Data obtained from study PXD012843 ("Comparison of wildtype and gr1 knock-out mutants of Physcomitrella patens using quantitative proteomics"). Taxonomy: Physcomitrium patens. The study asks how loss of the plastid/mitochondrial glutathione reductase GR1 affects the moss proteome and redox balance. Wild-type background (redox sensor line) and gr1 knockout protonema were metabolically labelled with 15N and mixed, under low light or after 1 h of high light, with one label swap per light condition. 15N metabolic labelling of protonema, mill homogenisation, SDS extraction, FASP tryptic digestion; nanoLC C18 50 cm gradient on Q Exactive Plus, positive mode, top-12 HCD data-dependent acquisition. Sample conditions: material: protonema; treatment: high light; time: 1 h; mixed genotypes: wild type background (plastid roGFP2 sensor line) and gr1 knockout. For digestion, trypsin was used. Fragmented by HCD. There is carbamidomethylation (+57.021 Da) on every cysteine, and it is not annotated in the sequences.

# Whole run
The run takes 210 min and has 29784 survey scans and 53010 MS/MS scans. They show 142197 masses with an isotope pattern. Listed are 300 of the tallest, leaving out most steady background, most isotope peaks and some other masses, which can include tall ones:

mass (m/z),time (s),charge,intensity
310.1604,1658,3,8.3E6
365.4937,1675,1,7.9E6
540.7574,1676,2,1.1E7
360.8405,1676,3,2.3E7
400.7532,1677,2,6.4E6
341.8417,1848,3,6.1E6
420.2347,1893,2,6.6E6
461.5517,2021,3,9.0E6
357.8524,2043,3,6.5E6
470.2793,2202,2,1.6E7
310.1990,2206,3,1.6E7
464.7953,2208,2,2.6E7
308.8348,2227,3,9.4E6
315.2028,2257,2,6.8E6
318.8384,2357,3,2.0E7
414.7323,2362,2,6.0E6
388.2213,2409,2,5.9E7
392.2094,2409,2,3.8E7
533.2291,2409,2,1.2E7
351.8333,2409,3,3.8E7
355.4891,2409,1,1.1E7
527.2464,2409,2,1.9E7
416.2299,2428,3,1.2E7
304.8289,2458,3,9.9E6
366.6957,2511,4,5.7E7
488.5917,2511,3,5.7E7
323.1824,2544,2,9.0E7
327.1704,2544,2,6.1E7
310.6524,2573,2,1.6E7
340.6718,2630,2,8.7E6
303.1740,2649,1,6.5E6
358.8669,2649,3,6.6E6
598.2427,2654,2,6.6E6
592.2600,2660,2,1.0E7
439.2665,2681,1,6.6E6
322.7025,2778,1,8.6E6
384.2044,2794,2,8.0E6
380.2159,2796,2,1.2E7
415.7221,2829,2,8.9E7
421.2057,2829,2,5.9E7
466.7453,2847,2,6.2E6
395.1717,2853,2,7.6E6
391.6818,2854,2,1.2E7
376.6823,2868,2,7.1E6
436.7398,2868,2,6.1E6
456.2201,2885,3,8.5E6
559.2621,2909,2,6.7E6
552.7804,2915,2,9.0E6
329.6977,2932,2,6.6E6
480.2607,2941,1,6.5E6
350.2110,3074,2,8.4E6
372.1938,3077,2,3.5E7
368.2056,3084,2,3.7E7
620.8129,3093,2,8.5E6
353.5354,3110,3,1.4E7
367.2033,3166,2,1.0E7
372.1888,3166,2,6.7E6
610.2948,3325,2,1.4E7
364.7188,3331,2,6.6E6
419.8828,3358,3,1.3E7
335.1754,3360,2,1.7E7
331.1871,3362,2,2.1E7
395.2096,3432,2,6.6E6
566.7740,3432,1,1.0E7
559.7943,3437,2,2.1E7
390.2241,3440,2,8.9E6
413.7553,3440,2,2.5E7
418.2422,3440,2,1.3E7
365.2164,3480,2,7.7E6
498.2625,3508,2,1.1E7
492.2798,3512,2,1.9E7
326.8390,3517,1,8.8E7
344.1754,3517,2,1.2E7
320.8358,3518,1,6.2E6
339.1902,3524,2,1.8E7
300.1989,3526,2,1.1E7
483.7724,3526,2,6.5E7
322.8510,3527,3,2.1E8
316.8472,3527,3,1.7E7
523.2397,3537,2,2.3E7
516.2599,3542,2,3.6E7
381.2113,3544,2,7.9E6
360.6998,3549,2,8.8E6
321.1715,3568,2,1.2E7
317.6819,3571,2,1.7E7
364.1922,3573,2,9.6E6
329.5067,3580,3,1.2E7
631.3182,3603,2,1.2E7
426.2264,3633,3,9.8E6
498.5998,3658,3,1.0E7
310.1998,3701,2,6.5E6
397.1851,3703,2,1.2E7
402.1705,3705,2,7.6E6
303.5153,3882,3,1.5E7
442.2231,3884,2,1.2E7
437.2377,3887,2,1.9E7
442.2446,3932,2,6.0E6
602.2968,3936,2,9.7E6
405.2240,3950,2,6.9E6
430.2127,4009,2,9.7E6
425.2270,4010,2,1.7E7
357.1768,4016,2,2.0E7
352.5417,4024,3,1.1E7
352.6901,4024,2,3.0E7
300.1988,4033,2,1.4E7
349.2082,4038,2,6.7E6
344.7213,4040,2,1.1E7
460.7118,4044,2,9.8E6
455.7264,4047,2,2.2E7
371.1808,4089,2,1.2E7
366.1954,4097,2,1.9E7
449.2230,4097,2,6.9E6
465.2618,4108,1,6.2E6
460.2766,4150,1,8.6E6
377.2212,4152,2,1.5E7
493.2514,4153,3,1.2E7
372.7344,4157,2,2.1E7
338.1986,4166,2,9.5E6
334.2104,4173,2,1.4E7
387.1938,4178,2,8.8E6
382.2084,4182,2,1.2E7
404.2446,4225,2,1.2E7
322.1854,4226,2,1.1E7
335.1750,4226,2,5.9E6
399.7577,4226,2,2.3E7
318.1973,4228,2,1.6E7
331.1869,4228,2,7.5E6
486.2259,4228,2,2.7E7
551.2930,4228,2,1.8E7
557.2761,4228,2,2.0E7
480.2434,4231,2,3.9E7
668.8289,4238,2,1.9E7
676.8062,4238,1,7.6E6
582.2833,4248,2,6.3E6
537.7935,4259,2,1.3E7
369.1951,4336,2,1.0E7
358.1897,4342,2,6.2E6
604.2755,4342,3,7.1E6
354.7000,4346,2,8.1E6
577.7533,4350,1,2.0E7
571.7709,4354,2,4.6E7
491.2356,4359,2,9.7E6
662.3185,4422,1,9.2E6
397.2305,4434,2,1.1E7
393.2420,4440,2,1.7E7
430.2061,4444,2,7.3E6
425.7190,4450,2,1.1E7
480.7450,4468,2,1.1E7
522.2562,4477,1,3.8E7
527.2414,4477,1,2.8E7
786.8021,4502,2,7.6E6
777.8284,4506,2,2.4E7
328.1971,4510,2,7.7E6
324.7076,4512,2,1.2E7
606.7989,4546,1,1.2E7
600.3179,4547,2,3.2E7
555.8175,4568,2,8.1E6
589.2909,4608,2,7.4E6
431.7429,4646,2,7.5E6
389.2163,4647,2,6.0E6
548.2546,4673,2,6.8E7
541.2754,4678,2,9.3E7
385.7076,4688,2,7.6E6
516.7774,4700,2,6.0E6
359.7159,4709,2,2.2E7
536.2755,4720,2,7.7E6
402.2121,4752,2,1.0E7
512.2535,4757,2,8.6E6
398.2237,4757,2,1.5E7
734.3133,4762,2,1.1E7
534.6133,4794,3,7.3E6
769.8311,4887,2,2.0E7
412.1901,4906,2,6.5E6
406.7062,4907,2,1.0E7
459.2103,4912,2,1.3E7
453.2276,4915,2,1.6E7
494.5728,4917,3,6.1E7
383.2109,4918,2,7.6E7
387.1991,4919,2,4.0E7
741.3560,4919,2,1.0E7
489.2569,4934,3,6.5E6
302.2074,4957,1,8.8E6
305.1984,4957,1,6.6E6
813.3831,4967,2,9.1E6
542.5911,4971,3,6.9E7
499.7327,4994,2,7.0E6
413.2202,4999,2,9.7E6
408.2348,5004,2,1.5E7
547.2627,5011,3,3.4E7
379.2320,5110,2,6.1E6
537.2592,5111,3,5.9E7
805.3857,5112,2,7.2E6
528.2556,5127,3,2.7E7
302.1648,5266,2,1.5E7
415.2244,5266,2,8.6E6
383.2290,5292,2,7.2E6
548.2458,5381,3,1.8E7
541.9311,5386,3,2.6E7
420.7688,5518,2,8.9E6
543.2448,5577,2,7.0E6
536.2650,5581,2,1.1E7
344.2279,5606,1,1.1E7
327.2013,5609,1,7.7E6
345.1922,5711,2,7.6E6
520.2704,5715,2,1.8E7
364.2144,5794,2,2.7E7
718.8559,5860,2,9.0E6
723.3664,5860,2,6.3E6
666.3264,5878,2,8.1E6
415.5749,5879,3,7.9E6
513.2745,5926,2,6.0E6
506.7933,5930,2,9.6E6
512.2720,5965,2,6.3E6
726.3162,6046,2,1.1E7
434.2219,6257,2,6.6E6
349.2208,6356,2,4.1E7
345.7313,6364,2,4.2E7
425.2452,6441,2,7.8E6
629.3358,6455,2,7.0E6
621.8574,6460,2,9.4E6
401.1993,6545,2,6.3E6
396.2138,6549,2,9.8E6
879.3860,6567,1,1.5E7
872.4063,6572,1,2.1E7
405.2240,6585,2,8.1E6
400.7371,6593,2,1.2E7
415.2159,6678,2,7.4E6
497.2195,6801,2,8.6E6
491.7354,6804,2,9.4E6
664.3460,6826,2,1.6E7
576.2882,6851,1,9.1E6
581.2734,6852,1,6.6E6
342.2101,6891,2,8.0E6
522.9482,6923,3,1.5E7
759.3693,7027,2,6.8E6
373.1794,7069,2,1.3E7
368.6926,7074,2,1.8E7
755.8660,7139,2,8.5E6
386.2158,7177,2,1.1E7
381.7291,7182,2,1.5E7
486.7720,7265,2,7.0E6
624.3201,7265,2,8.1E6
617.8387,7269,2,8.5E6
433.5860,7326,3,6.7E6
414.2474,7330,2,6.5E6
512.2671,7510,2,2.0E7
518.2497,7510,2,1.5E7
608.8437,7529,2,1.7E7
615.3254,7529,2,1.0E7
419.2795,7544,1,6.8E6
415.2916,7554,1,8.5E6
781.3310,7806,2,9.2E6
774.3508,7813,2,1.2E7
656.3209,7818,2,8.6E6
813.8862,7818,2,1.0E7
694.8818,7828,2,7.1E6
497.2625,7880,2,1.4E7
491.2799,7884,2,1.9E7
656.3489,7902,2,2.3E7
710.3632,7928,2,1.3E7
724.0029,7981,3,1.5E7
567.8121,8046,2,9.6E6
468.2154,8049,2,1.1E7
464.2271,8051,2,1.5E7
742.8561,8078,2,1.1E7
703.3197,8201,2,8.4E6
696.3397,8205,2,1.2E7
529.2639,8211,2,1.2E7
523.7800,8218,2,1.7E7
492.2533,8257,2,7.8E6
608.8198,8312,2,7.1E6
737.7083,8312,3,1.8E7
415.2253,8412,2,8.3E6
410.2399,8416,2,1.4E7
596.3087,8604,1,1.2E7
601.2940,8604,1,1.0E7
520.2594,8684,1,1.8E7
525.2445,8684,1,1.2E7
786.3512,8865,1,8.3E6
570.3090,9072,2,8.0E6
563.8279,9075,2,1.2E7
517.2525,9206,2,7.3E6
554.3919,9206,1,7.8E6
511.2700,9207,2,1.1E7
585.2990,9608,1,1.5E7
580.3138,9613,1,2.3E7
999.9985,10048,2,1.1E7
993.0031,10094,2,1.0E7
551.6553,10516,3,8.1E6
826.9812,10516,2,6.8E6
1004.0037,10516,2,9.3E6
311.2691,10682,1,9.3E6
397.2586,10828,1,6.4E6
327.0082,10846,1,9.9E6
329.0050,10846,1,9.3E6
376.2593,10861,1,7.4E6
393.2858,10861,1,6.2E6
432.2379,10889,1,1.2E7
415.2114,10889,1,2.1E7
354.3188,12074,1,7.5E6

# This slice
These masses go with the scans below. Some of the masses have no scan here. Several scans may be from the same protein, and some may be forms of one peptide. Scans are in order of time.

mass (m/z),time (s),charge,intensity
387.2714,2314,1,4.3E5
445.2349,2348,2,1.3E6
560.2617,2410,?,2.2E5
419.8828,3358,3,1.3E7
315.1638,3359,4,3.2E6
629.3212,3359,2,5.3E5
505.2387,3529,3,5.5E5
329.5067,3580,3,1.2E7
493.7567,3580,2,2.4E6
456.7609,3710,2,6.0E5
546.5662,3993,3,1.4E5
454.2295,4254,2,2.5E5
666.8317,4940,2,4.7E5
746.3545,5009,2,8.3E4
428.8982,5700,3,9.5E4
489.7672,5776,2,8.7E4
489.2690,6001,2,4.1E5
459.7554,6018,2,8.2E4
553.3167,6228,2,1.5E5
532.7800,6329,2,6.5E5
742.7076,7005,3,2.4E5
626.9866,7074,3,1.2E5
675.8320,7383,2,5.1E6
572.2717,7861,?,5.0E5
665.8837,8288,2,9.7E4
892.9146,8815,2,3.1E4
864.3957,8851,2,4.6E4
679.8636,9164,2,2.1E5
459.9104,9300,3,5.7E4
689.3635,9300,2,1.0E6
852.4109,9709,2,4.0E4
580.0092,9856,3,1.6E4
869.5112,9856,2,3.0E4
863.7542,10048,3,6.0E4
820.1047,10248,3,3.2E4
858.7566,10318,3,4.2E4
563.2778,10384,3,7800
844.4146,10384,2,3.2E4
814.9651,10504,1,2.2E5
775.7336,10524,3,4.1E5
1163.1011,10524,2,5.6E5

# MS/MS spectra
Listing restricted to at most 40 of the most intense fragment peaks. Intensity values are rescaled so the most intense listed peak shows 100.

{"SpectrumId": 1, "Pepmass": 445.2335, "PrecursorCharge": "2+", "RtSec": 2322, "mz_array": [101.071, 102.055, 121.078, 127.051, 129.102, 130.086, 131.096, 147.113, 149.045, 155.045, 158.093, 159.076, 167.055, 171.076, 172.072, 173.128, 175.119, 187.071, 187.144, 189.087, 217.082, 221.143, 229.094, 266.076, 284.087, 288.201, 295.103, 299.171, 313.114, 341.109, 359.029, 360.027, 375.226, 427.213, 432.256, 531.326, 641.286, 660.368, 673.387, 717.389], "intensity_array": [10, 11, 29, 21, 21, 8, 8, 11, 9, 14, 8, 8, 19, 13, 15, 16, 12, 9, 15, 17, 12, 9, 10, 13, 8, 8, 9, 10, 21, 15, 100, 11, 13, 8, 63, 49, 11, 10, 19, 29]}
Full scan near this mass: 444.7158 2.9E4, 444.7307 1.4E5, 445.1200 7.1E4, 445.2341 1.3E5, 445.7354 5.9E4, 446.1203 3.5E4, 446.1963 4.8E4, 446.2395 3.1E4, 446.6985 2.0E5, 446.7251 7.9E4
Suggested sequence: GNGEVGSIR via the M+1 peak [0.99]
Marked peaks: immonium E (102.055) | b2-NH3+ (155.045) | y1-NH3+ (158.093) | b2+ (172.072) | y1+ (175.119) | b3+ (229.094) | y2+ (288.201) | b4-NH3+ (341.109) | y4+ (432.256) | y5+ (531.326) | y6+ (660.368) | y7+ (717.389)

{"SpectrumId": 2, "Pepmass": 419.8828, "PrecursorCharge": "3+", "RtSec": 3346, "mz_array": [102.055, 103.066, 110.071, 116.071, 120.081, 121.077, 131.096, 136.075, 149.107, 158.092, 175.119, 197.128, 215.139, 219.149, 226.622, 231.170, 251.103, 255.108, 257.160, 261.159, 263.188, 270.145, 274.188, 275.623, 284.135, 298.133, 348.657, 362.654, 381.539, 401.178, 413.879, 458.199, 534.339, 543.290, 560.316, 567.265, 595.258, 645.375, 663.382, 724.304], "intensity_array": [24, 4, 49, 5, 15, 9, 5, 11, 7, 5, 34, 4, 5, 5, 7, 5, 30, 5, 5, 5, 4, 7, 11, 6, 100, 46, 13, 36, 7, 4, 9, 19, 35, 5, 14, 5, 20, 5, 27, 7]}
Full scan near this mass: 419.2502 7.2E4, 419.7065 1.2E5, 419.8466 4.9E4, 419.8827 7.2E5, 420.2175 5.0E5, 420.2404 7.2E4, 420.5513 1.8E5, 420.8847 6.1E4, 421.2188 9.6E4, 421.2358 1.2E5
Suggested sequence: DREGHELFVR [0.99]
Marked peaks: immonium E (102.055) | immonium H (110.071) | immonium F (120.081) | y1-NH3+ (158.092) | y1+ (175.119) | b2-NH3+ (255.108) | y2-NH3+ (257.160) | int LF (261.159) | y2+ (274.188) | b5++ (298.133) | b6++ (362.654) | y9+++ (381.539) | b3+ (401.178) | parent-H2O+++ (413.879) | b4+ (458.199) | y4+ (534.339) | a5+ (567.265) | b5+ (595.258) | y5-H2O+ (645.375) | y5+ (663.382) | b6+ (724.304)

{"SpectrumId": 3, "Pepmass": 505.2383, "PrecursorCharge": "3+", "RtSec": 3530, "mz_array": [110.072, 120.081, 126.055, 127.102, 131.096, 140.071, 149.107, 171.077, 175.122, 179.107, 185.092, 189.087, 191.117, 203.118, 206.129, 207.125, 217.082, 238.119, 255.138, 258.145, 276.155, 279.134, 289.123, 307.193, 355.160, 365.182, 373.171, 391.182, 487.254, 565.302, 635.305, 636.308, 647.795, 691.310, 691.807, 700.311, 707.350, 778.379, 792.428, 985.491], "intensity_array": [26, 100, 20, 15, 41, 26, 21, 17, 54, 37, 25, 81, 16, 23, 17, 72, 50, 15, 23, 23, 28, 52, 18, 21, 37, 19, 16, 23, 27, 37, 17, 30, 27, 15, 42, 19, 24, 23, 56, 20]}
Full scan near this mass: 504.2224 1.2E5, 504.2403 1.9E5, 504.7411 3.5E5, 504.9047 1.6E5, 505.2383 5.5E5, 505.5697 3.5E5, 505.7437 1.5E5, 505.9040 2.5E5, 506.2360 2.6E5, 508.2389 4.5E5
Suggested sequence: FADGHPVHTDFNR via the M+1 peak [0.30]
Marked peaks: immonium H (110.072) | immonium F (120.081) | y1+ (175.122) | a2+ (191.117) | y11++ (647.795) | y8+ (985.491)

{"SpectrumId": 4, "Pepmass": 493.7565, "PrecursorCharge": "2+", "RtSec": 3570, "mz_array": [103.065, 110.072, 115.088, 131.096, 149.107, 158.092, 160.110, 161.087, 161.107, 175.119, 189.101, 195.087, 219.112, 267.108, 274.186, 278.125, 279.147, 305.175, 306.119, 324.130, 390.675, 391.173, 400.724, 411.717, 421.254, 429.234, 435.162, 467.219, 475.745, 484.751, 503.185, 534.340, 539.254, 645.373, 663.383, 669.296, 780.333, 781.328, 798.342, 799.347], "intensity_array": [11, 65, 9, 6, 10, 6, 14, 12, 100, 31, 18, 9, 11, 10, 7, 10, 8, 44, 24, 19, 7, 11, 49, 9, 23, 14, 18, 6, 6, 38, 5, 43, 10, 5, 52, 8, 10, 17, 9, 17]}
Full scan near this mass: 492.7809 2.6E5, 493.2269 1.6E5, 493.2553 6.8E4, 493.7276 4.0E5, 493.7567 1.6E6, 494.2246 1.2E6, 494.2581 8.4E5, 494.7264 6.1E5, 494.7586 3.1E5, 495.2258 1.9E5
Compared with scan 2, the neutral mass is about 271.13 Da lighter. Shared peaks include scan 2's y1+, y2+, y4+ and y5+. Moved by the same mass: scan 2's b5+ to 324.130 (b3+ here).
Suggested sequence: EGHELFVR [0.99]
Marked peaks: immonium H (110.072) | y1-NH3+ (158.092) | y1+ (175.119) | int GH (195.087) | int HE (267.108) | y2+ (274.186) | b3-H2O+ (306.119) | b3+ (324.130) | y6++ (400.724) | y3+ (421.254) | y7++ (429.234) | b4-H2O+ (435.162) | parent-H2O++ (484.751) | y4+ (534.340) | y5-H2O+ (645.373) | y5+ (663.383)

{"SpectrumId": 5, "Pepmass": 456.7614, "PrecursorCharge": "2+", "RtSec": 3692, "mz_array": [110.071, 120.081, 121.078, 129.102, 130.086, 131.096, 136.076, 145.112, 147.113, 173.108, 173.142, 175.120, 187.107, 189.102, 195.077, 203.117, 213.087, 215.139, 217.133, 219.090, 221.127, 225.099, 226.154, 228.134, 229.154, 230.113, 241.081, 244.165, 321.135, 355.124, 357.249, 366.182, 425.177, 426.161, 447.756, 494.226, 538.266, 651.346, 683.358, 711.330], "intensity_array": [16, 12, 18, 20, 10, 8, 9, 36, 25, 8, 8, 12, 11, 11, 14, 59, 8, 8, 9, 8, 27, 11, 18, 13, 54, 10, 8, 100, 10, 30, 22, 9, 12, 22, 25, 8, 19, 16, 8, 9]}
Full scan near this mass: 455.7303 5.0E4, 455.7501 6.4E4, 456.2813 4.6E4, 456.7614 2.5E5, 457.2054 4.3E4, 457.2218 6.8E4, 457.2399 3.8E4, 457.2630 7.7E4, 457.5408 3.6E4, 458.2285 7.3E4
Suggested sequence: QENAILPK [0.75]
Marked peaks: y1-H2O+ (129.102) | y1-NH3+ (130.086) | y1+ (147.113) | y2-H2O+ (226.154) | a2+ (230.113) | b2-NH3+ (241.081) | y2+ (244.165) | b3-NH3+ (355.124) | y3+ (357.249) | b4-H2O+ (425.177) | b4-NH3+ (426.161) | parent-H2O++ (447.756) | b5-H2O+ (538.266) | b6-H2O+ (651.346)

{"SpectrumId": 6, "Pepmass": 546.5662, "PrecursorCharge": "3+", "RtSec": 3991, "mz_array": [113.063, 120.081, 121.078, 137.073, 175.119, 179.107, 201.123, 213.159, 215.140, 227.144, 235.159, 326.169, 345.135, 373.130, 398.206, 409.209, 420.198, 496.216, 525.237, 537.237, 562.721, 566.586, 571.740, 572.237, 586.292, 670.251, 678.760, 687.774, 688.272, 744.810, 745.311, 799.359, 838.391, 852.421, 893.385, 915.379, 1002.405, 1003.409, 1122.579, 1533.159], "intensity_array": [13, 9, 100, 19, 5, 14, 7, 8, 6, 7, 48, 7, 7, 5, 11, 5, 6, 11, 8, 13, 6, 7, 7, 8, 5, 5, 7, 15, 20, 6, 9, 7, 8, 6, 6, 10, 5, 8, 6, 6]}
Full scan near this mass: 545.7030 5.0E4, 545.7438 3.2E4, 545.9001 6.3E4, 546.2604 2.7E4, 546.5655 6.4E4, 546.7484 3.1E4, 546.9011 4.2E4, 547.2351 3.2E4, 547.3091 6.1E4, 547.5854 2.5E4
Suggested sequence: unidentified

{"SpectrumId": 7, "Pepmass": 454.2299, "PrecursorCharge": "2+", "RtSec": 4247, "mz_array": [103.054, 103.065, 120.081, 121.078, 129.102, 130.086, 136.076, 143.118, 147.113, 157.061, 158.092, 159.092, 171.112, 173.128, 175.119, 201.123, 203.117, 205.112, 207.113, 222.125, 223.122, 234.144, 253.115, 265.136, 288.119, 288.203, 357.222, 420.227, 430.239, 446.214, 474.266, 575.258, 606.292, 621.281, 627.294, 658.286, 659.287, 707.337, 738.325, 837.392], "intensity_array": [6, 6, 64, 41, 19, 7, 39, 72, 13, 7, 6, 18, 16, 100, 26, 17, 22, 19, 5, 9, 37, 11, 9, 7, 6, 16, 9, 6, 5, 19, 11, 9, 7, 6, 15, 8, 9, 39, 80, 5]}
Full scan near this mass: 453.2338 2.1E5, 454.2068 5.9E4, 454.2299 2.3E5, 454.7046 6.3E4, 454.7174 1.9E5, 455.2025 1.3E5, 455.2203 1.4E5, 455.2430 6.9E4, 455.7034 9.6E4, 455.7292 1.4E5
Suggested sequence: SLSEAWSK [0.65]
Marked peaks: y1-H2O+ (129.102) | y1-NH3+ (130.086) | y1+ (147.113) | immonium W (159.092) | a2+ (173.128) | b2+ (201.123) | y2+ (234.144) | int SEA (288.119) | y3+ (420.227) | y6+ (707.337)

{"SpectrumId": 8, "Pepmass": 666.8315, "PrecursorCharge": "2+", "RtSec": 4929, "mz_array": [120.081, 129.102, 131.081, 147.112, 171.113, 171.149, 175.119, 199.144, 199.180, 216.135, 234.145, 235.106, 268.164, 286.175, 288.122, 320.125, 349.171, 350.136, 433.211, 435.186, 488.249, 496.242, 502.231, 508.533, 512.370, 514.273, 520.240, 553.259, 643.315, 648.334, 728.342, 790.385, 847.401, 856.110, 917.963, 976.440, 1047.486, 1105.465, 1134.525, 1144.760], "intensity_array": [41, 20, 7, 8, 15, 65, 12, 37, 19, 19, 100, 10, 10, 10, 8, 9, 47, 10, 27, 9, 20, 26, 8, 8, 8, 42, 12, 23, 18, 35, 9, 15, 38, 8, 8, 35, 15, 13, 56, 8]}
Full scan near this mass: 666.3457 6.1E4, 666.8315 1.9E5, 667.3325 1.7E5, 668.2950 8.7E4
Suggested sequence: VVSAEGFEPNQR [0.99]
Marked peaks: immonium F (120.081) | a2+ (171.149) | y1+ (175.119) | b2+ (199.144) | b3-H2O+ (268.164) | b3+ (286.175) | y4+ (514.273) | y5+ (643.315) | y6+ (790.385) | y7+ (847.401) | y8+ (976.440) | y9+ (1047.486) | y10+ (1134.525)

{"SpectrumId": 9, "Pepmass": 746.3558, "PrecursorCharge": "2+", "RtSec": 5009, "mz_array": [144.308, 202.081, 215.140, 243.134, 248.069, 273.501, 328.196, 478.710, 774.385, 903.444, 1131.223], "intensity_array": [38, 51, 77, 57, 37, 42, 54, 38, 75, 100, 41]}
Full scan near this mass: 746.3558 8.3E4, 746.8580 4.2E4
Suggested sequence: LESCVEAEQEGLK [0.85]
Marked peaks: a2+ (215.140) | b2+ (243.134) | int SC (248.069) | y7+ (774.385) | y8+ (903.444)

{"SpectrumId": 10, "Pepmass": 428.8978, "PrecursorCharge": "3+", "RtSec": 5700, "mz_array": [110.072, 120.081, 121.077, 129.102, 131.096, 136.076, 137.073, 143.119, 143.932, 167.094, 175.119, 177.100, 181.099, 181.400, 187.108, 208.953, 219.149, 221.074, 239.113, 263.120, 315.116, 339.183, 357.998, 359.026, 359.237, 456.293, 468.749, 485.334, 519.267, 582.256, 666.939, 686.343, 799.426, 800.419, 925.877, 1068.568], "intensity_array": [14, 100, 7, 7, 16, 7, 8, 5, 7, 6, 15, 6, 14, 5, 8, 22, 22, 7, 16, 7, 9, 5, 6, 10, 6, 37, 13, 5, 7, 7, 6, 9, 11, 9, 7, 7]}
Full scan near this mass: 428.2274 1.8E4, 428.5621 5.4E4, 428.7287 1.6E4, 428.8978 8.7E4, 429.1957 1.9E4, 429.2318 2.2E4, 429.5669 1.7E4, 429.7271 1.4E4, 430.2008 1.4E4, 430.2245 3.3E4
Suggested sequence: FVTHIDDPAIR via the M+1 peak [0.99]
Marked peaks: immonium H (110.072) | immonium F (120.081) | y1+ (175.119) | a2+ (219.149) | int TH (239.113) | y3+ (359.237) | y4+ (456.293) | y8++ (468.749) | y9++ (519.267) | y6+ (686.343) | y7+ (799.426)

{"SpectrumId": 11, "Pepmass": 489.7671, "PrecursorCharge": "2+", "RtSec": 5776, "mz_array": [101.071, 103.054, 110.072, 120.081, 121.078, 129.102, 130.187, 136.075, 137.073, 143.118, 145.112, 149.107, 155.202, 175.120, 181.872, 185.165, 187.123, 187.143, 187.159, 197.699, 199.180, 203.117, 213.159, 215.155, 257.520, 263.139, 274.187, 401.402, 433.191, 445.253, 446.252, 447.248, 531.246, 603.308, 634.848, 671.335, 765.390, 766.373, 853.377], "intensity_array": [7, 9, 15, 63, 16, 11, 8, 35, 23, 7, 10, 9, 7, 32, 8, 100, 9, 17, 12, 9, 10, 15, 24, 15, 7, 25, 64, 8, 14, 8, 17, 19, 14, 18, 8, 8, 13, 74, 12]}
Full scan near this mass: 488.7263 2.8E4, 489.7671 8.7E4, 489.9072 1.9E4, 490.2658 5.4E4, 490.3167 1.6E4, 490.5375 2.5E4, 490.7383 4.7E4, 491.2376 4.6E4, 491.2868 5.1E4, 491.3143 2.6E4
Suggested sequence: IVYDVDVR [0.90]
Marked peaks: immonium Y (136.075) | y1+ (175.120) | a2+ (185.165) | b2+ (213.159) | int VY (263.139) | y2+ (274.187) | y5+ (603.308) | y6+ (766.373)

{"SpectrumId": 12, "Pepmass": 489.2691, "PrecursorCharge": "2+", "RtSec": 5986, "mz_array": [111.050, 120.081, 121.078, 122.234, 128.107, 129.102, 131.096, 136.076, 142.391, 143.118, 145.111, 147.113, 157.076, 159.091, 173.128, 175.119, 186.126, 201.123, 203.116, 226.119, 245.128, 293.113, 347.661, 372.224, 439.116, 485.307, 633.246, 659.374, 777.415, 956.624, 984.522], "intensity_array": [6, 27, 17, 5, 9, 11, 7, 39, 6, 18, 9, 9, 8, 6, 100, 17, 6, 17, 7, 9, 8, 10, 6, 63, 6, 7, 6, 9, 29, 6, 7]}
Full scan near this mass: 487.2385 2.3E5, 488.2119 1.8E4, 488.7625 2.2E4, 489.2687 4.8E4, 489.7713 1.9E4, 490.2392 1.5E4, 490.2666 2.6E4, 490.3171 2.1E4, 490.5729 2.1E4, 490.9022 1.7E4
Suggested sequence: SIYEIPGAK [0.95]
Marked peaks: y1-H2O+ (129.102) | immonium Y (136.076) | y1+ (147.113) | a2+ (173.128) | b2+ (201.123) | int PGA (226.119) | int YE (293.113) | y4+ (372.224) | y5+ (485.307) | y7+ (777.415)

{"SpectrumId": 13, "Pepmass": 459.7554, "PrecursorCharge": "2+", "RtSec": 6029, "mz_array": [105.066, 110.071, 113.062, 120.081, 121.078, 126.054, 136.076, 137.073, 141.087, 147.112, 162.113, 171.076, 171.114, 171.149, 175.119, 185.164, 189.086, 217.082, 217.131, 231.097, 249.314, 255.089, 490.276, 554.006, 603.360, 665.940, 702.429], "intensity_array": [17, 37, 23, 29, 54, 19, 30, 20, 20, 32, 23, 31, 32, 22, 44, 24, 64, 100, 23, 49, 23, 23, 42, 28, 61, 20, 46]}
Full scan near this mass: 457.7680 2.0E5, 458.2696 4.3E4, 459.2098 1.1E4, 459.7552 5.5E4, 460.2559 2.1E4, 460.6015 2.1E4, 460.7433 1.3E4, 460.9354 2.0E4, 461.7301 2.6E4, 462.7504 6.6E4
Suggested sequence: SEVIAPFR [0.98]
Marked peaks: immonium F (120.081) | y1+ (175.119) | a2+ (189.086) | b2+ (217.082) | y4+ (490.276) | y5+ (603.360) | y6+ (702.429)

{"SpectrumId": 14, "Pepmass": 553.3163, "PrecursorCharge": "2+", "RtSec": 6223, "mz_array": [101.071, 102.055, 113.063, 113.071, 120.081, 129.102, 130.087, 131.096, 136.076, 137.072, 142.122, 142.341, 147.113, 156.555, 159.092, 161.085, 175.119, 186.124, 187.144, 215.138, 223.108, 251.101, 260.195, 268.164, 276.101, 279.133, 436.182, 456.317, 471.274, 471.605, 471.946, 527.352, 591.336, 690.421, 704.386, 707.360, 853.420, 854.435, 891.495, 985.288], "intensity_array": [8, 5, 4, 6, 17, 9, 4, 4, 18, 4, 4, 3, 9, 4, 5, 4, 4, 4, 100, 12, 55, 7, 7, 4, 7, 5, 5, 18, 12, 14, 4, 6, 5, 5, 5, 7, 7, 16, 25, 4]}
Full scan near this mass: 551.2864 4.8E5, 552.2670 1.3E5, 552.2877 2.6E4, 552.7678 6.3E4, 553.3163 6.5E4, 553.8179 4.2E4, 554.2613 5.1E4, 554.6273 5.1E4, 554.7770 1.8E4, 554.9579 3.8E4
Suggested sequence: TISNYAPVLK [0.99]
Marked peaks: y1-H2O+ (129.102) | y1-NH3+ (130.087) | immonium Y (136.076) | y1+ (147.113) | a2+ (187.144) | b2+ (215.138) | y2+ (260.195) | int APV (268.164) | int SNYA (436.182) | y4+ (456.317) | y5+ (527.352) | y6+ (690.421) | y8+ (891.495)

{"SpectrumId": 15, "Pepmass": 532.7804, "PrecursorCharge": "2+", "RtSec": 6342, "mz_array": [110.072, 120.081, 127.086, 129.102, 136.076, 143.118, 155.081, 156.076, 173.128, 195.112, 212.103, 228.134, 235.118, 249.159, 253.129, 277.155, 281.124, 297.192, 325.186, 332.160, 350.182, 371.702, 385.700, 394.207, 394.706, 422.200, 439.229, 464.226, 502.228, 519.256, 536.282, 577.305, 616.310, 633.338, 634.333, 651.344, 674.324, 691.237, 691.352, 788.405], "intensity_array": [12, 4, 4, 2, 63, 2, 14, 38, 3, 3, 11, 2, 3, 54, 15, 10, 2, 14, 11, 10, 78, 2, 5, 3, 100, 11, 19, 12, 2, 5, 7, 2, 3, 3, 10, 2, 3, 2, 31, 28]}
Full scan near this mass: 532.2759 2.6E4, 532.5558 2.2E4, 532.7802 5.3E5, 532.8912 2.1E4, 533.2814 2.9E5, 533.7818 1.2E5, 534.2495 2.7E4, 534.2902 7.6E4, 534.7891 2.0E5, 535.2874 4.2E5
Suggested sequence: YLPGGINPPH [0.99]
Marked peaks: immonium H (110.072) | int PG-CO (127.086) | immonium Y (136.076) | int PG (155.081) | y1+ (156.076) | int PP (195.112) | int NP (212.103) | int IN (228.134) | y2-H2O+ (235.118) | a2+ (249.159) | y2+ (253.129) | b2+ (277.155) | int INP (325.186) | y3+ (350.182) | y8++ (394.706) | int PGGIN (439.229) | y4+ (464.226) | int PGGINP (536.282) | y5+ (577.305) | y6+ (634.333) | y7-NH3+ (674.324) | y7+ (691.352) | y8+ (788.405)

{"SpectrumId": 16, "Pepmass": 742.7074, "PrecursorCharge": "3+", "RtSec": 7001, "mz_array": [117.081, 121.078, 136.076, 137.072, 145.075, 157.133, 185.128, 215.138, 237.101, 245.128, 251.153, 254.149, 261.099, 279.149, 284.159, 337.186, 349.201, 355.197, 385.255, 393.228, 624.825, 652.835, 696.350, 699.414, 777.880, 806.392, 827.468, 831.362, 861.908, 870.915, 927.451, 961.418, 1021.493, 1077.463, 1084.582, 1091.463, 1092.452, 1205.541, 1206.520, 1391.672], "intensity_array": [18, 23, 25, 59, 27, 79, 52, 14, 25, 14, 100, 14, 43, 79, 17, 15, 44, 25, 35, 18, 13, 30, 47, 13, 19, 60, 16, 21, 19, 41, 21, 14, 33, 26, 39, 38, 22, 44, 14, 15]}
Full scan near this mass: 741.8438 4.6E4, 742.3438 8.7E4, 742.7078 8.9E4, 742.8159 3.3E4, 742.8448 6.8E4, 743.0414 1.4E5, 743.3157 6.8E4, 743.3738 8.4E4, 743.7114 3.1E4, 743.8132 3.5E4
Suggested sequence: ALSTLEGYSGYGAEQGEKPLR [0.99]
Marked peaks: immonium Y (136.076) | a2+ (157.133) | b2+ (185.128) | int TL (215.138) | b3-H2O+ (254.149) | b4-H2O+ (355.197) | y3+ (385.255) | y12++ (652.835) | y13++ (696.350) | y6+ (699.414) | y14++ (777.880) | y15++ (806.392) | y7+ (827.468) | y16-H2O++ (861.908) | y16++ (870.915) | y17++ (927.451) | y19++ (1021.493) | y10+ (1084.582) | y13+ (1391.672)

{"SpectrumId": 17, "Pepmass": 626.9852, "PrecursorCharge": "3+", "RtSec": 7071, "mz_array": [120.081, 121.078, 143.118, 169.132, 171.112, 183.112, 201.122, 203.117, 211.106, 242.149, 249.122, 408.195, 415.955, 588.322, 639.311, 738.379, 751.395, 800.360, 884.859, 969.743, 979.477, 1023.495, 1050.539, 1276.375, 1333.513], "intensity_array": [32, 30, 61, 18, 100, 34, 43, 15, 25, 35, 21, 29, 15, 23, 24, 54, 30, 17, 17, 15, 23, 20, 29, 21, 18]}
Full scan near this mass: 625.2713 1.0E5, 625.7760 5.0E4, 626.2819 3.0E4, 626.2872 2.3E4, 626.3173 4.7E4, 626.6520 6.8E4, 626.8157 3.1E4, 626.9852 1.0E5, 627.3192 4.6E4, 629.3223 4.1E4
Suggested sequence: VAAVTEQEAEVYHIYR via the M+1 peak [0.90]
Marked peaks: a2+ (143.118) | b2+ (171.112) | b3+ (242.149) | y4+ (588.322) | y8+ (1050.539)

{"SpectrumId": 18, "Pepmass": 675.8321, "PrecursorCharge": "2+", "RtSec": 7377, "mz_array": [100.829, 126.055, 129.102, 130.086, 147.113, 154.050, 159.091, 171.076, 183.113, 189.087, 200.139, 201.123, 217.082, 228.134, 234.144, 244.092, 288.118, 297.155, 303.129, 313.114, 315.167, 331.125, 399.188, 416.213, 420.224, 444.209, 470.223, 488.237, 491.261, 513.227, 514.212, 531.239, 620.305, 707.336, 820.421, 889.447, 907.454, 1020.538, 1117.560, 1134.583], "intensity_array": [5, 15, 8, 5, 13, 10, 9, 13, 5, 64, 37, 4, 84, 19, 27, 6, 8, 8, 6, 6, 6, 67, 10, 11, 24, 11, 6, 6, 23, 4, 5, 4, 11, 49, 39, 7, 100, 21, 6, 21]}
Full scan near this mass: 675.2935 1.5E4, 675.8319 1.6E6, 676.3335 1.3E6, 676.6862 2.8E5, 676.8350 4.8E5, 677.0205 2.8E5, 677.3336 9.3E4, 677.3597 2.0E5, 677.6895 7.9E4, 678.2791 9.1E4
Suggested sequence: SENLSLSEAWSK [0.99]
Marked peaks: y1-H2O+ (129.102) | y1-NH3+ (130.086) | y1+ (147.113) | immonium W (159.091) | int LS-H2O (183.113) | a2+ (189.087) | int NL-CO (200.139) | int LS (201.123) | b2+ (217.082) | int NL (228.134) | y2+ (234.144) | int EN (244.092) | int SEA (288.118) | int NLS-H2O (297.155) | a3+ (303.129) | b3-H2O+ (313.114) | int NLS (315.167) | b3+ (331.125) | a4+ (416.213) | y3+ (420.224) | b4+ (444.209) | y4+ (491.261) | b5-H2O+ (513.227) | b5-NH3+ (514.212) | b5+ (531.239) | y5+ (620.305) | y6+ (707.336) | y7+ (820.421) | y8-H2O+ (889.447) | y8+ (907.454) | y9+ (1020.538) | y10-NH3+ (1117.560) | y10+ (1134.583)

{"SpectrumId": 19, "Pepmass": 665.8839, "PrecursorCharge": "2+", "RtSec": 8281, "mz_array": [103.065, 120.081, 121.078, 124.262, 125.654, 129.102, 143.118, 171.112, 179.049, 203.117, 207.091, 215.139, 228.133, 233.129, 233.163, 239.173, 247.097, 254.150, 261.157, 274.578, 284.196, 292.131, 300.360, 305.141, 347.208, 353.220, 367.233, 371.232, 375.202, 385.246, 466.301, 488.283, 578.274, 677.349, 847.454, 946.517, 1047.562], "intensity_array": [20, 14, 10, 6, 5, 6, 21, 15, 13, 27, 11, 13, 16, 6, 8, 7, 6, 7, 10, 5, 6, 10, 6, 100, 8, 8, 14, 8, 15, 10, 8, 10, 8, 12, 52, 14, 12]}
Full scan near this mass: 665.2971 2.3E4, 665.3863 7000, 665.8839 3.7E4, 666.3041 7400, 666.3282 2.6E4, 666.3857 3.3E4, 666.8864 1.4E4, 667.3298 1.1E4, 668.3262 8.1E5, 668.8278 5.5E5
Suggested sequence: GILTVGLVDTTNK [0.99]
Marked peaks: y1-H2O+ (129.102) | a2+ (143.118) | b2+ (171.112) | y2+ (261.157) | b3+ (284.196) | b4-H2O+ (367.233) | b4+ (385.246) | b5-H2O+ (466.301) | y5+ (578.274) | y6+ (677.349) | y8+ (847.454) | y9+ (946.517) | y10+ (1047.562)

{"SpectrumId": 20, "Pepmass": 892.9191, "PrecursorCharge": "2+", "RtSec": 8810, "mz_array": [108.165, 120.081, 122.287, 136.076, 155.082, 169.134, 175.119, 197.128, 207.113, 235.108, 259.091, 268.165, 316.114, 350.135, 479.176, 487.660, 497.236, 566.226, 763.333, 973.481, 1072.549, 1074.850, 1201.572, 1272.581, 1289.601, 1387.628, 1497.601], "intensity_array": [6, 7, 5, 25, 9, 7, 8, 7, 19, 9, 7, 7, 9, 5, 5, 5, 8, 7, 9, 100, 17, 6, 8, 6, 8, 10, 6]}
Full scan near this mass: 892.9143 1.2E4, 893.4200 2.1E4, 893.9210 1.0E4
Suggested sequence: SFYGEEVPIGELCER [0.90]
Marked peaks: immonium F (120.081) | immonium Y (136.076) | int VP-CO (169.134) | y1+ (175.119) | int VP (197.128) | a2+ (207.113) | b2+ (235.108) | int EE (259.091) | int PIG (268.165) | int GEE (316.114) | int YGE (350.135) | int YGEE (479.176) | b5-H2O+ (566.226) | y6+ (763.333) | y8+ (973.481) | y9+ (1072.549) | y10+ (1201.572) | y12+ (1387.628)

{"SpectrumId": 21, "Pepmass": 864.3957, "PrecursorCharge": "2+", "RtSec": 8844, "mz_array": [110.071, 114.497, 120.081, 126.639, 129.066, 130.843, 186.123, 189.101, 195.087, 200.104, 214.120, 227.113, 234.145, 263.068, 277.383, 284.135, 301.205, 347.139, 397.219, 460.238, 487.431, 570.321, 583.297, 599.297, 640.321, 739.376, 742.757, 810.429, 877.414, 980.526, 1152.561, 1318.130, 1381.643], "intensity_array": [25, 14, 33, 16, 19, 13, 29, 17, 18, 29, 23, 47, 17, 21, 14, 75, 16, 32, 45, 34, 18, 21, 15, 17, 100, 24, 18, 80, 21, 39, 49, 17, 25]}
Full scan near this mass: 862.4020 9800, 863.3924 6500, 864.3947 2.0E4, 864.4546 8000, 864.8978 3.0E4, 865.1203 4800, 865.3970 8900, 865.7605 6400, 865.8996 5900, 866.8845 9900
Suggested sequence: AGAM[Oxidation]DNGDGIAVGWLGHA [0.99]
Marked peaks: immonium H (110.071) | b2+ (129.066) | int GH (195.087) | b3+ (200.104) | y2+ (227.113) | int M[Oxidation]D (263.068) | y3+ (284.135) | b4+ (347.139) | y4+ (397.219) | y5+ (583.297) | y6+ (640.321) | y7+ (739.376) | y8+ (810.429) | y10+ (980.526) | y12+ (1152.561) | y14+ (1381.643)

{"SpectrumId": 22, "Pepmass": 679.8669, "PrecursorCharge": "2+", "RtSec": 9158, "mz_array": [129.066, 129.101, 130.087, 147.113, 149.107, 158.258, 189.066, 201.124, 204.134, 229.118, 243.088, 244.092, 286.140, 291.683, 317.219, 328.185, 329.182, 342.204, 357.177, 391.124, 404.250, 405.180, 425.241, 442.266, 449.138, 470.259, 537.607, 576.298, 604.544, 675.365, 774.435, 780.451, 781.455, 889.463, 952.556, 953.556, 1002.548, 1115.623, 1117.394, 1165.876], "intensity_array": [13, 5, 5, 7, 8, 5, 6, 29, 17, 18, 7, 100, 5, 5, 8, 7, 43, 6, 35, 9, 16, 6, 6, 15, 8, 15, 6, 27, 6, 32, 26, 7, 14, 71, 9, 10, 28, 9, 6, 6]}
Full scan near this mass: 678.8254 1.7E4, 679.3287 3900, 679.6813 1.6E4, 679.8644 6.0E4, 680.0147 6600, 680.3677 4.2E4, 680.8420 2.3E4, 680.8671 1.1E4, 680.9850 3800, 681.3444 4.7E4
Suggested sequence: AGDLIDVVGDSIGK [0.90]
Marked peaks: b2+ (129.066) | y1-H2O+ (129.101) | y1-NH3+ (130.087) | y1+ (147.113) | int SI (201.124) | y2+ (204.134) | int DL (229.118) | b3+ (244.092) | int GDL (286.140) | y3+ (317.219) | int IDV (328.185) | y7-H2O++ (329.182) | int DLI (342.204) | b4+ (357.177) | y4+ (404.250) | a5+ (442.266) | b5+ (470.259) | y6+ (576.298) | y7+ (675.365) | y8+ (774.435) | y9+ (889.463) | y10+ (1002.548) | y11+ (1115.623)

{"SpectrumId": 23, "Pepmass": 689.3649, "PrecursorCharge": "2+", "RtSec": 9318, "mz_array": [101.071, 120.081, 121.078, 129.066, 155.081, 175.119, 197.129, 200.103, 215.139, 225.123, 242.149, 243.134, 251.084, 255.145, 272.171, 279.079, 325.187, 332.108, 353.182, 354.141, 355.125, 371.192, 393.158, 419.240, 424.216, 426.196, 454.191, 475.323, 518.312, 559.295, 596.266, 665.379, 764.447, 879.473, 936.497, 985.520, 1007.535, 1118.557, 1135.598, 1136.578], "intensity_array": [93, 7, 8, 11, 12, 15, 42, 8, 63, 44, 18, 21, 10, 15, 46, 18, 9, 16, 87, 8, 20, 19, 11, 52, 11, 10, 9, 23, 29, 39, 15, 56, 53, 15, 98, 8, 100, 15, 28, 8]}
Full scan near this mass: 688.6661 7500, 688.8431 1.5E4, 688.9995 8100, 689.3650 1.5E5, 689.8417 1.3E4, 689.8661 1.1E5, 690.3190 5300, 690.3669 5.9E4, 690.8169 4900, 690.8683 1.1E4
Suggested sequence: ELQAGDVFVFPR [0.99]
Marked peaks: immonium Q (101.071) | immonium F (120.081) | int AG (129.066) | y1+ (175.119) | int QA (200.103) | a2+ (215.139) | b2-H2O+ (225.123) | int LQ (242.149) | b2+ (243.134) | y2-NH3+ (255.145) | y2+ (272.171) | b3-H2O+ (353.182) | b3+ (371.192) | y3+ (419.240) | b4-H2O+ (424.216) | y4+ (518.312) | y10-H2O++ (559.295) | b6-H2O+ (596.266) | y5+ (665.379) | y6+ (764.447) | y7+ (879.473) | y8+ (936.497) | y9+ (1007.535) | y10-NH3+ (1118.557) | y10+ (1135.598)

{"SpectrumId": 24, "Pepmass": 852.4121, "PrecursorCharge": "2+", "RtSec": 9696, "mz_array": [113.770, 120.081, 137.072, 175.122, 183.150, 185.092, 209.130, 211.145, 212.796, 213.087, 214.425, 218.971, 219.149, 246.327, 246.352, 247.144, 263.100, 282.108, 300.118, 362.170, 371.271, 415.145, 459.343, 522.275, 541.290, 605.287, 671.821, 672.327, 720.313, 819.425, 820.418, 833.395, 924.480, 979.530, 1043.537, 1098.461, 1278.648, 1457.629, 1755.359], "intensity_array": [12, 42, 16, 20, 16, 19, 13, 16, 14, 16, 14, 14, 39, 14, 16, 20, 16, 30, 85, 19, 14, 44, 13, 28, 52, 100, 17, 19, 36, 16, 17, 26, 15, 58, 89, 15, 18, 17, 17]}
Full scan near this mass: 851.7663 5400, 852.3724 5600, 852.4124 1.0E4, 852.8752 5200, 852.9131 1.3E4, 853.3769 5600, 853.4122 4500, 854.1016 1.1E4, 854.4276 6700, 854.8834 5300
Suggested sequence: VFDPSDPILDPM[Oxidation]WR [0.99]
Marked peaks: immonium F (120.081) | y1+ (175.122) | int PI-CO (183.150) | int PS (185.092) | int PI (211.145) | int DP (213.087) | a2+ (219.149) | b2+ (247.144) | int FD (263.100) | int DPS-H2O (282.108) | int DPS (300.118) | b3+ (362.170) | int DPSD (415.145) | y8++ (522.275) | y4-CH4SO+ (541.290) | y4+ (605.287) | y11++ (671.821) | y11++ iso1 (672.327) | y5+ (720.313) | y6+ (833.395) | y8-CH4SO+ (979.530) | y8+ (1043.537) | y11-CH4SO+ (1278.648)

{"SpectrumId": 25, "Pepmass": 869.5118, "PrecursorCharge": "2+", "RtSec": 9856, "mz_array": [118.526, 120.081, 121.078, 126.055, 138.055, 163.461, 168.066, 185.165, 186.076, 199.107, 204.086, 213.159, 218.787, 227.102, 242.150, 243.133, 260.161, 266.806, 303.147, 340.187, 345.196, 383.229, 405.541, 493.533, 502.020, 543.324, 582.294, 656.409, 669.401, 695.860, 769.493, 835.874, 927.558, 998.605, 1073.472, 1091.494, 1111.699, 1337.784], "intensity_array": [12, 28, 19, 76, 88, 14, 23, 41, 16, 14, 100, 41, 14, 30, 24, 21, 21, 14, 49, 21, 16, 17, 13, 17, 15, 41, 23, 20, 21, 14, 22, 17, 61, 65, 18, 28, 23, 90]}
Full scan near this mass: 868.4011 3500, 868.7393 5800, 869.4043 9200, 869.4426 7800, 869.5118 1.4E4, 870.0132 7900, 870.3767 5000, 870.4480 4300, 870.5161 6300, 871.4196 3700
Suggested sequence: VISTPELAGTILPGITR [0.99]
Marked peaks: a2+ (185.165) | b2+ (213.159) | int LAG (242.150) | int PEL (340.187) | b4-H2O+ (383.229) | y5+ (543.324) | y6+ (656.409) | y13++ (669.401) | y7+ (769.493) | y9+ (927.558) | y10+ (998.605) | y11+ (1111.699) | y13+ (1337.784)

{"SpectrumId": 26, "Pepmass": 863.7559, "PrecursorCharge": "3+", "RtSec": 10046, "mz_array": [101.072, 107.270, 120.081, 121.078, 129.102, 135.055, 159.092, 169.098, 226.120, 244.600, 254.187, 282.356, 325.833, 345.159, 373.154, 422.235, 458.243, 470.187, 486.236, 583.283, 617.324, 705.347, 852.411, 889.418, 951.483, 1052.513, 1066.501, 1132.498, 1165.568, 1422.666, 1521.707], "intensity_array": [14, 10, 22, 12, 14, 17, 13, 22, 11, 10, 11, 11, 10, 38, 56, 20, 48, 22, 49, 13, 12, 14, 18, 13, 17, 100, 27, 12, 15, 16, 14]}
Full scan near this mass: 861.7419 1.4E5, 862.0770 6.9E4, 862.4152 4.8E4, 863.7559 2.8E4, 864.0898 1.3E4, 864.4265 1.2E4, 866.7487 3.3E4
Suggested sequence: M[Oxidation]GPAIPDAGELVEQVDVFDDAEKK [0.90]
Marked peaks: immonium Q (101.072) | immonium F (120.081) | y1-H2O+ (129.102) | int PA (169.098) | int GPA (226.120) | a4+ (345.159) | b4+ (373.154) | a5+ (458.243) | int PDAGE (470.187) | b5+ (486.236) | b6+ (583.283) | y6+ (705.347) | y7+ (852.411) | y8+ (951.483) | y19++ (1052.513) | y9+ (1066.501) | y10+ (1165.568) | y12+ (1422.666)

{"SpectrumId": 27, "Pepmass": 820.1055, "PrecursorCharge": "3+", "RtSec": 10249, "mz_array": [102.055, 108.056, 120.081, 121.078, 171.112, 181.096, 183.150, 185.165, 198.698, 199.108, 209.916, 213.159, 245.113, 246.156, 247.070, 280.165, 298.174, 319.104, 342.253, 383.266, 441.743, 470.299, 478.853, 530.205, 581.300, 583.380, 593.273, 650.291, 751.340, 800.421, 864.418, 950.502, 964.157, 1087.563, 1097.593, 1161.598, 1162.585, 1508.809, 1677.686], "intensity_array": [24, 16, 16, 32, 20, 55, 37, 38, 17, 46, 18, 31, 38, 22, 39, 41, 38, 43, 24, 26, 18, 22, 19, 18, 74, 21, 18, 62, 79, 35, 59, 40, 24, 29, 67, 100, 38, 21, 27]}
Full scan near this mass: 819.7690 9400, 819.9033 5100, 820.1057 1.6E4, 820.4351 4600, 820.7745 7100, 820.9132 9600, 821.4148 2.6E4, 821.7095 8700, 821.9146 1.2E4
Suggested sequence: VISLGIGDTTEPIPTVITGAM[Oxidation]EAR via the M+1 peak [0.90]
Marked peaks: immonium E (102.055) | a2+ (185.165) | b2+ (213.159) | y2+ (246.156) | int PTV-H2O (280.165) | int PTV (298.174) | b5+ (470.299) | y11++ (581.300) | b6+ (583.380) | y5+ (593.273) | y6+ (650.291) | y7+ (751.340) | y8-CH4SO+ (800.421) | y8+ (864.418) | y11-CH4SO+ (1097.593) | y11+ (1161.598)

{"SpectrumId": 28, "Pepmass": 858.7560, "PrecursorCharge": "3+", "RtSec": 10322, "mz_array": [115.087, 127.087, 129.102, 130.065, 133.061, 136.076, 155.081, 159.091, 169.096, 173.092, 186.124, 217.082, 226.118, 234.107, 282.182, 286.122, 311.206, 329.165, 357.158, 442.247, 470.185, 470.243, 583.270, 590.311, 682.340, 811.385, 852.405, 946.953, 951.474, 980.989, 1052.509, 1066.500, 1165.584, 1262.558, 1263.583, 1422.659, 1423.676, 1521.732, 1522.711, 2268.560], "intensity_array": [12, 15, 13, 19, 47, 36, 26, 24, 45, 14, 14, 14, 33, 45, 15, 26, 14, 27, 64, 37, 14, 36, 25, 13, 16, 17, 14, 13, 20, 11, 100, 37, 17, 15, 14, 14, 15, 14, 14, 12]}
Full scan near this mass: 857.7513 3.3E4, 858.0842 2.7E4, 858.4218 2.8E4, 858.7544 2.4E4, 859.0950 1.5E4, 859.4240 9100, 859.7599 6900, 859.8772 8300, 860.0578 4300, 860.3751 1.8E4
Suggested sequence: MGPAIPDAGELVEQVDVFDDAEKK via the M+1 peak [0.90]
Marked peaks: y1-H2O+ (129.102) | int GPA (226.118) | int PAI (282.182) | b3+ (286.122) | a4+ (329.165) | b4+ (357.158) | a5+ (442.247) | int PDAGE (470.185) | b5+ (470.243) | int PDAGEL (583.270) | y5+ (590.311) | y7+ (852.405) | y8+ (951.474) | b11+ (1052.509) | y9+ (1066.500) | y10+ (1165.584) | y12+ (1422.659) | y13+ (1521.732)

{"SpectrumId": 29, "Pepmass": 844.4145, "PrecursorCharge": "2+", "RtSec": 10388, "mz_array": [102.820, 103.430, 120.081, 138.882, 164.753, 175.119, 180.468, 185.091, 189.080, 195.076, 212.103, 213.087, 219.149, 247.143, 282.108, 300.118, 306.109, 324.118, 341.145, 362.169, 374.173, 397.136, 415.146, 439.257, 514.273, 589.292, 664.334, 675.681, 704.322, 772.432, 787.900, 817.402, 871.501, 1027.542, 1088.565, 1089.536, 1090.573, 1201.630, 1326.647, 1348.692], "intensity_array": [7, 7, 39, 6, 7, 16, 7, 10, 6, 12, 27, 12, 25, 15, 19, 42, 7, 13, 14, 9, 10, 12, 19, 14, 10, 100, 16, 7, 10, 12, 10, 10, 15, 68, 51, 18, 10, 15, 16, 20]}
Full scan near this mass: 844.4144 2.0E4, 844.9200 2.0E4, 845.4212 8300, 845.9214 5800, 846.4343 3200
Compared with scan 24, the neutral mass is about 16.00 Da lighter. The peaks in common include that scan's b2+, b3+ and y1+. Shifted by that mass, divided by the ion's charge: that scan's y4+ to 589.292, y5+ to 704.322, y6+ to 817.402, y8+ to 1027.542, y8++ to 514.273.
Suggested sequence: VFDPSDPILDPMWR [0.99]
Marked peaks: immonium F (120.081) | y1+ (175.119) | int PS (185.091) | int DP (213.087) | a2+ (219.149) | b2+ (247.143) | int DPS-H2O (282.108) | int DPS (300.118) | b3+ (362.169) | int DPSD (415.146) | int DPIL (439.257) | y8++ (514.273) | y4+ (589.292) | y5+ (704.322) | y6+ (817.402) | y8+ (1027.542) | y11+ (1326.647)

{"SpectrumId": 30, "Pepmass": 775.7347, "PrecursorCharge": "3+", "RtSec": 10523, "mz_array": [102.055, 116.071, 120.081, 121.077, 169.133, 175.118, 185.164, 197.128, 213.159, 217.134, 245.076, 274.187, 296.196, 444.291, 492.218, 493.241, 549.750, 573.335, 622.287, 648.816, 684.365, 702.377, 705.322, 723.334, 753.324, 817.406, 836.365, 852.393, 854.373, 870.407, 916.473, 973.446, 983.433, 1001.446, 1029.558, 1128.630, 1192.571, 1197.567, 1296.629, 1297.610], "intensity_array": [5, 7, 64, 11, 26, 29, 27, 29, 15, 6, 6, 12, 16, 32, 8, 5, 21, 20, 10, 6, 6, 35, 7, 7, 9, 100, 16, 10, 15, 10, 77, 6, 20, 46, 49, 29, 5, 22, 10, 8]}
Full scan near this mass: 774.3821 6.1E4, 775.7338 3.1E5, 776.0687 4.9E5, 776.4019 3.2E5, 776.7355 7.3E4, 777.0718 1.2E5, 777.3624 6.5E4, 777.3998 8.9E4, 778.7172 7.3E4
Suggested sequence: MPTFFETFPVVLVDEEGIVR [0.98]
Marked peaks: immonium E (102.055) | immonium F (120.081) | int PV-CO (169.133) | y1+ (175.118) | int VL-CO (185.164) | int PV (197.128) | int VL (213.159) | int DE (245.076) | y2+ (274.187) | int PVV (296.196) | y4+ (444.291) | int PTFF (493.241) | y5+ (573.335) | int PTFFE (622.287) | y6-H2O+ (684.365) | y6+ (702.377) | int PTFFET (723.334) | b6+ (753.324) | y7+ (817.406) | b7-H2O+ (836.365) | b7+ (854.373) | y8+ (916.473) | a8+ (973.446) | b8-H2O+ (983.433) | b8+ (1001.446) | y9+ (1029.558) | y10+ (1128.630) | b10+ (1197.567) | b11+ (1296.629)

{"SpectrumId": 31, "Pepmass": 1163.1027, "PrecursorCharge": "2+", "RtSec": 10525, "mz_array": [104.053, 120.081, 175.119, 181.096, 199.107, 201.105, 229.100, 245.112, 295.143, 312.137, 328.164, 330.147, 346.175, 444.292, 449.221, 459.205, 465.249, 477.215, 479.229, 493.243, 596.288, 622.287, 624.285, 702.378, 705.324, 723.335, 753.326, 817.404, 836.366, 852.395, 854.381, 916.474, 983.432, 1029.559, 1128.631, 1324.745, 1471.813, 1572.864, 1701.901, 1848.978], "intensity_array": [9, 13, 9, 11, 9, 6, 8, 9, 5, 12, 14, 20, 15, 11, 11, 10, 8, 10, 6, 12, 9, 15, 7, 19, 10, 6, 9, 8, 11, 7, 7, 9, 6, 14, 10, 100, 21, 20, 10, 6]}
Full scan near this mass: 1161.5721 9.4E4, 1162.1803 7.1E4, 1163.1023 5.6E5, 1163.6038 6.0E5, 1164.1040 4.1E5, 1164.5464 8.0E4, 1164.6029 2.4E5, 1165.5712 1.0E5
The same neutral mass as scan 30, in a different charge state and at about the same time. Recurring here: that scan's b7+, y1+, y4+, y6+, y7+, y8+, y9+ and y10+.
Suggested sequence: MPTFFETFPVVLVDEEGIVR [0.99]
Marked peaks: immonium M (104.053) | immonium F (120.081) | y1+ (175.119) | int PT-H2O (181.096) | int PT (199.107) | a2+ (201.105) | b2+ (229.100) | int FF (295.143) | b3-H2O+ (312.137) | int PTF-H2O (328.164) | b3+ (330.147) | int PTF (346.175) | y4+ (444.292) | a4+ (449.221) | b4-H2O+ (459.205) | b4+ (477.215) | int PTFF (493.243) | a5+ (596.288) | int PTFFE (622.287) | b5+ (624.285) | y6+ (702.378) | int PTFFET (723.335) | b6+ (753.326) | y7+ (817.404) | b7-H2O+ (836.366) | b7+ (854.381) | y8+ (916.474) | b8-H2O+ (983.432) | y9+ (1029.559) | y10+ (1128.631) | y12+ (1324.745) | y13+ (1471.813) | y14+ (1572.864) | y15+ (1701.901) | y16+ (1848.978)

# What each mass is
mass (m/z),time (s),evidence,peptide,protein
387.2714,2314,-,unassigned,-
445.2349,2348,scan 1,GNGEVGSIR via the M+1 peak,Bet v I/Major latex protein domain-containing protein (A0A7I4E8Q7)
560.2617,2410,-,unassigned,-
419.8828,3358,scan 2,DREGHELFVR,psbB
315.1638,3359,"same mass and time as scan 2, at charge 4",DREGHELFVR,psbB
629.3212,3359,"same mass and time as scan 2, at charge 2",DREGHELFVR,psbB
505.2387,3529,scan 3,FADGHPVHTDFNR via the M+1 peak (only a guess),"Aminotransferase class I/classII large domain-containing protein (A0A2K1JMW5), if the peptide is right"
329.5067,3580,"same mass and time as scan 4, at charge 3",EGHELFVR,psbB
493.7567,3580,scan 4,EGHELFVR,psbB
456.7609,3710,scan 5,QENAILPK (uncertain),"Bet v I/Major latex protein domain-containing protein (A0A7I4E8Q7), if the peptide is right"
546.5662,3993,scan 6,unassigned,-
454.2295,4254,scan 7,SLSEAWSK (uncertain),"psbB, if the peptide is right"
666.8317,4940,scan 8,VVSAEGFEPNQR,Large ribosomal subunit protein uL3c (A0A2K1KHG4)
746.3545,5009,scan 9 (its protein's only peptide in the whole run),LESCVEAEQEGLK,phosphoribosylformylglycinamidine synthase (A0A2K1KEY3) (rests on one peptide)
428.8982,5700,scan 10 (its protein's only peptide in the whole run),FVTHIDDPAIR via the M+1 peak,Methyltransferase type 11 domain-containing protein (A0A2K1KUZ1) (rests on one peptide)
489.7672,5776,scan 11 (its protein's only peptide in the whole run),IVYDVDVR,Enhancer of mRNA-decapping protein 4 WD40 repeat region domain-containing protein (A0A7I4CE10) (rests on one peptide)
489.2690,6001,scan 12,SIYEIPGAK,Aminotransferase class I/classII large domain-containing protein (A0A2K1JMW5)
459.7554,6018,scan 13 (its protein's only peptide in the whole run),SEVIAPFR,"Protein LOW PSII ACCUMULATION 1, chloroplastic (A0A2K1JPK1) (rests on one peptide)"
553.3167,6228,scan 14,TISNYAPVLK,Branched-chain-amino-acid aminotransferase (A9RS79)
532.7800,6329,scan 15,YLPGGINPPH,PpGLP5
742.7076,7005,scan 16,ALSTLEGYSGYGAEQGEKPLR,Aminotransferase class I/classII large domain-containing protein (A0A2K1JMW5)
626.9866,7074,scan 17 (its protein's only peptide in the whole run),VAAVTEQEAEVYHIYR via the M+1 peak,phosphoribosylformylglycinamidine synthase (A0A2K1KEY3) (rests on one peptide)
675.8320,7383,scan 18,SENLSLSEAWSK,psbB
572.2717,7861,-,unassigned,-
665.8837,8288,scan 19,GILTVGLVDTTNK,PpGLP5
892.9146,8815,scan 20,SFYGEEVPIGELCER,Proteasome subunit alpha type (A9TEJ5)
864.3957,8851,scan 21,AGAM[Oxidation]DNGDGIAVGWLGHA,psbB
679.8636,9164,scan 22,AGDLIDVVGDSIGK,Large ribosomal subunit protein uL3c (A0A2K1KHG4)
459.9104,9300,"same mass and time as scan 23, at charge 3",ELQAGDVFVFPR,PpGLP5
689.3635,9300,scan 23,ELQAGDVFVFPR,PpGLP5
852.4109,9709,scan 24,VFDPSDPILDPM[Oxidation]WR,psbB
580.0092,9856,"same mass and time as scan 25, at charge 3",VISTPELAGTILPGITR,Branched-chain-amino-acid aminotransferase (A9RS79)
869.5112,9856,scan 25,VISTPELAGTILPGITR,Branched-chain-amino-acid aminotransferase (A9RS79)
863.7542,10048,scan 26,M[Oxidation]GPAIPDAGELVEQVDVFDDAEKK,Bet v I/Major latex protein domain-containing protein (A0A7I4E8Q7)
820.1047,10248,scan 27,VISLGIGDTTEPIPTVITGAM[Oxidation]EAR via the M+1 peak,Aminotransferase class I/classII large domain-containing protein (A0A2K1JMW5)
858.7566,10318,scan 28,MGPAIPDAGELVEQVDVFDDAEKK via the M+1 peak,Bet v I/Major latex protein domain-containing protein (A0A7I4E8Q7)
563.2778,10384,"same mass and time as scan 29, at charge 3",VFDPSDPILDPMWR,psbB
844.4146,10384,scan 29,VFDPSDPILDPMWR,psbB
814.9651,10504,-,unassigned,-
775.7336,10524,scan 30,MPTFFETFPVVLVDEEGIVR,psbB
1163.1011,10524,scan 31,MPTFFETFPVVLVDEEGIVR,psbB

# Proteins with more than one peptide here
- Scans 1, 26 and 28: 2 peptides of Bet v I/Major latex protein domain-containing protein (LOC112284867, A0A7I4E8Q7). These scans cover residues 190-198 and 202-225 of its 374 residues. Scan 5 may belong here too.
- Scans 2, 4, 18, 21, 24, 29, 30 and 31: 6 peptides of Photosystem II CP47 reaction center protein (psbB, Q6YXM8). These scans cover residues 44-57, 293-304, 327-344, 348-357 and 359-378 of its 512 residues. Scan 7 may belong here too.
- Scans 8 and 22: 2 peptides of Large ribosomal subunit protein uL3c (LOC112284030, A0A2K1KHG4). These scans cover residues 171-182 and 191-204 of its 303 residues.
- Scans 9 and 17: 2 peptides of phosphoribosylformylglycinamidine synthase (LOC112283428, A0A2K1KEY3). These scans cover residues 90-105 and 1116-1128 of its 1428 residues.
- Scans 12, 16 and 27: 3 peptides of Aminotransferase class I/classII large domain-containing protein (LOC112290581, A0A2K1JMW5). These scans cover residues 101-124, 127-147 and 294-302 of its 472 residues. Scan 3 may belong here too.
- Scans 14 and 25: 2 peptides of Branched-chain-amino-acid aminotransferase (LOC112280560, A9RS79). These scans cover residues 285-294 and 333-349 of its 438 residues.
- Scans 15, 19 and 23: 3 peptides of Germin-like protein (PpGLP5, Q5KSC2). These scans cover residues 88-97, 111-123 and 128-139 of its 203 residues.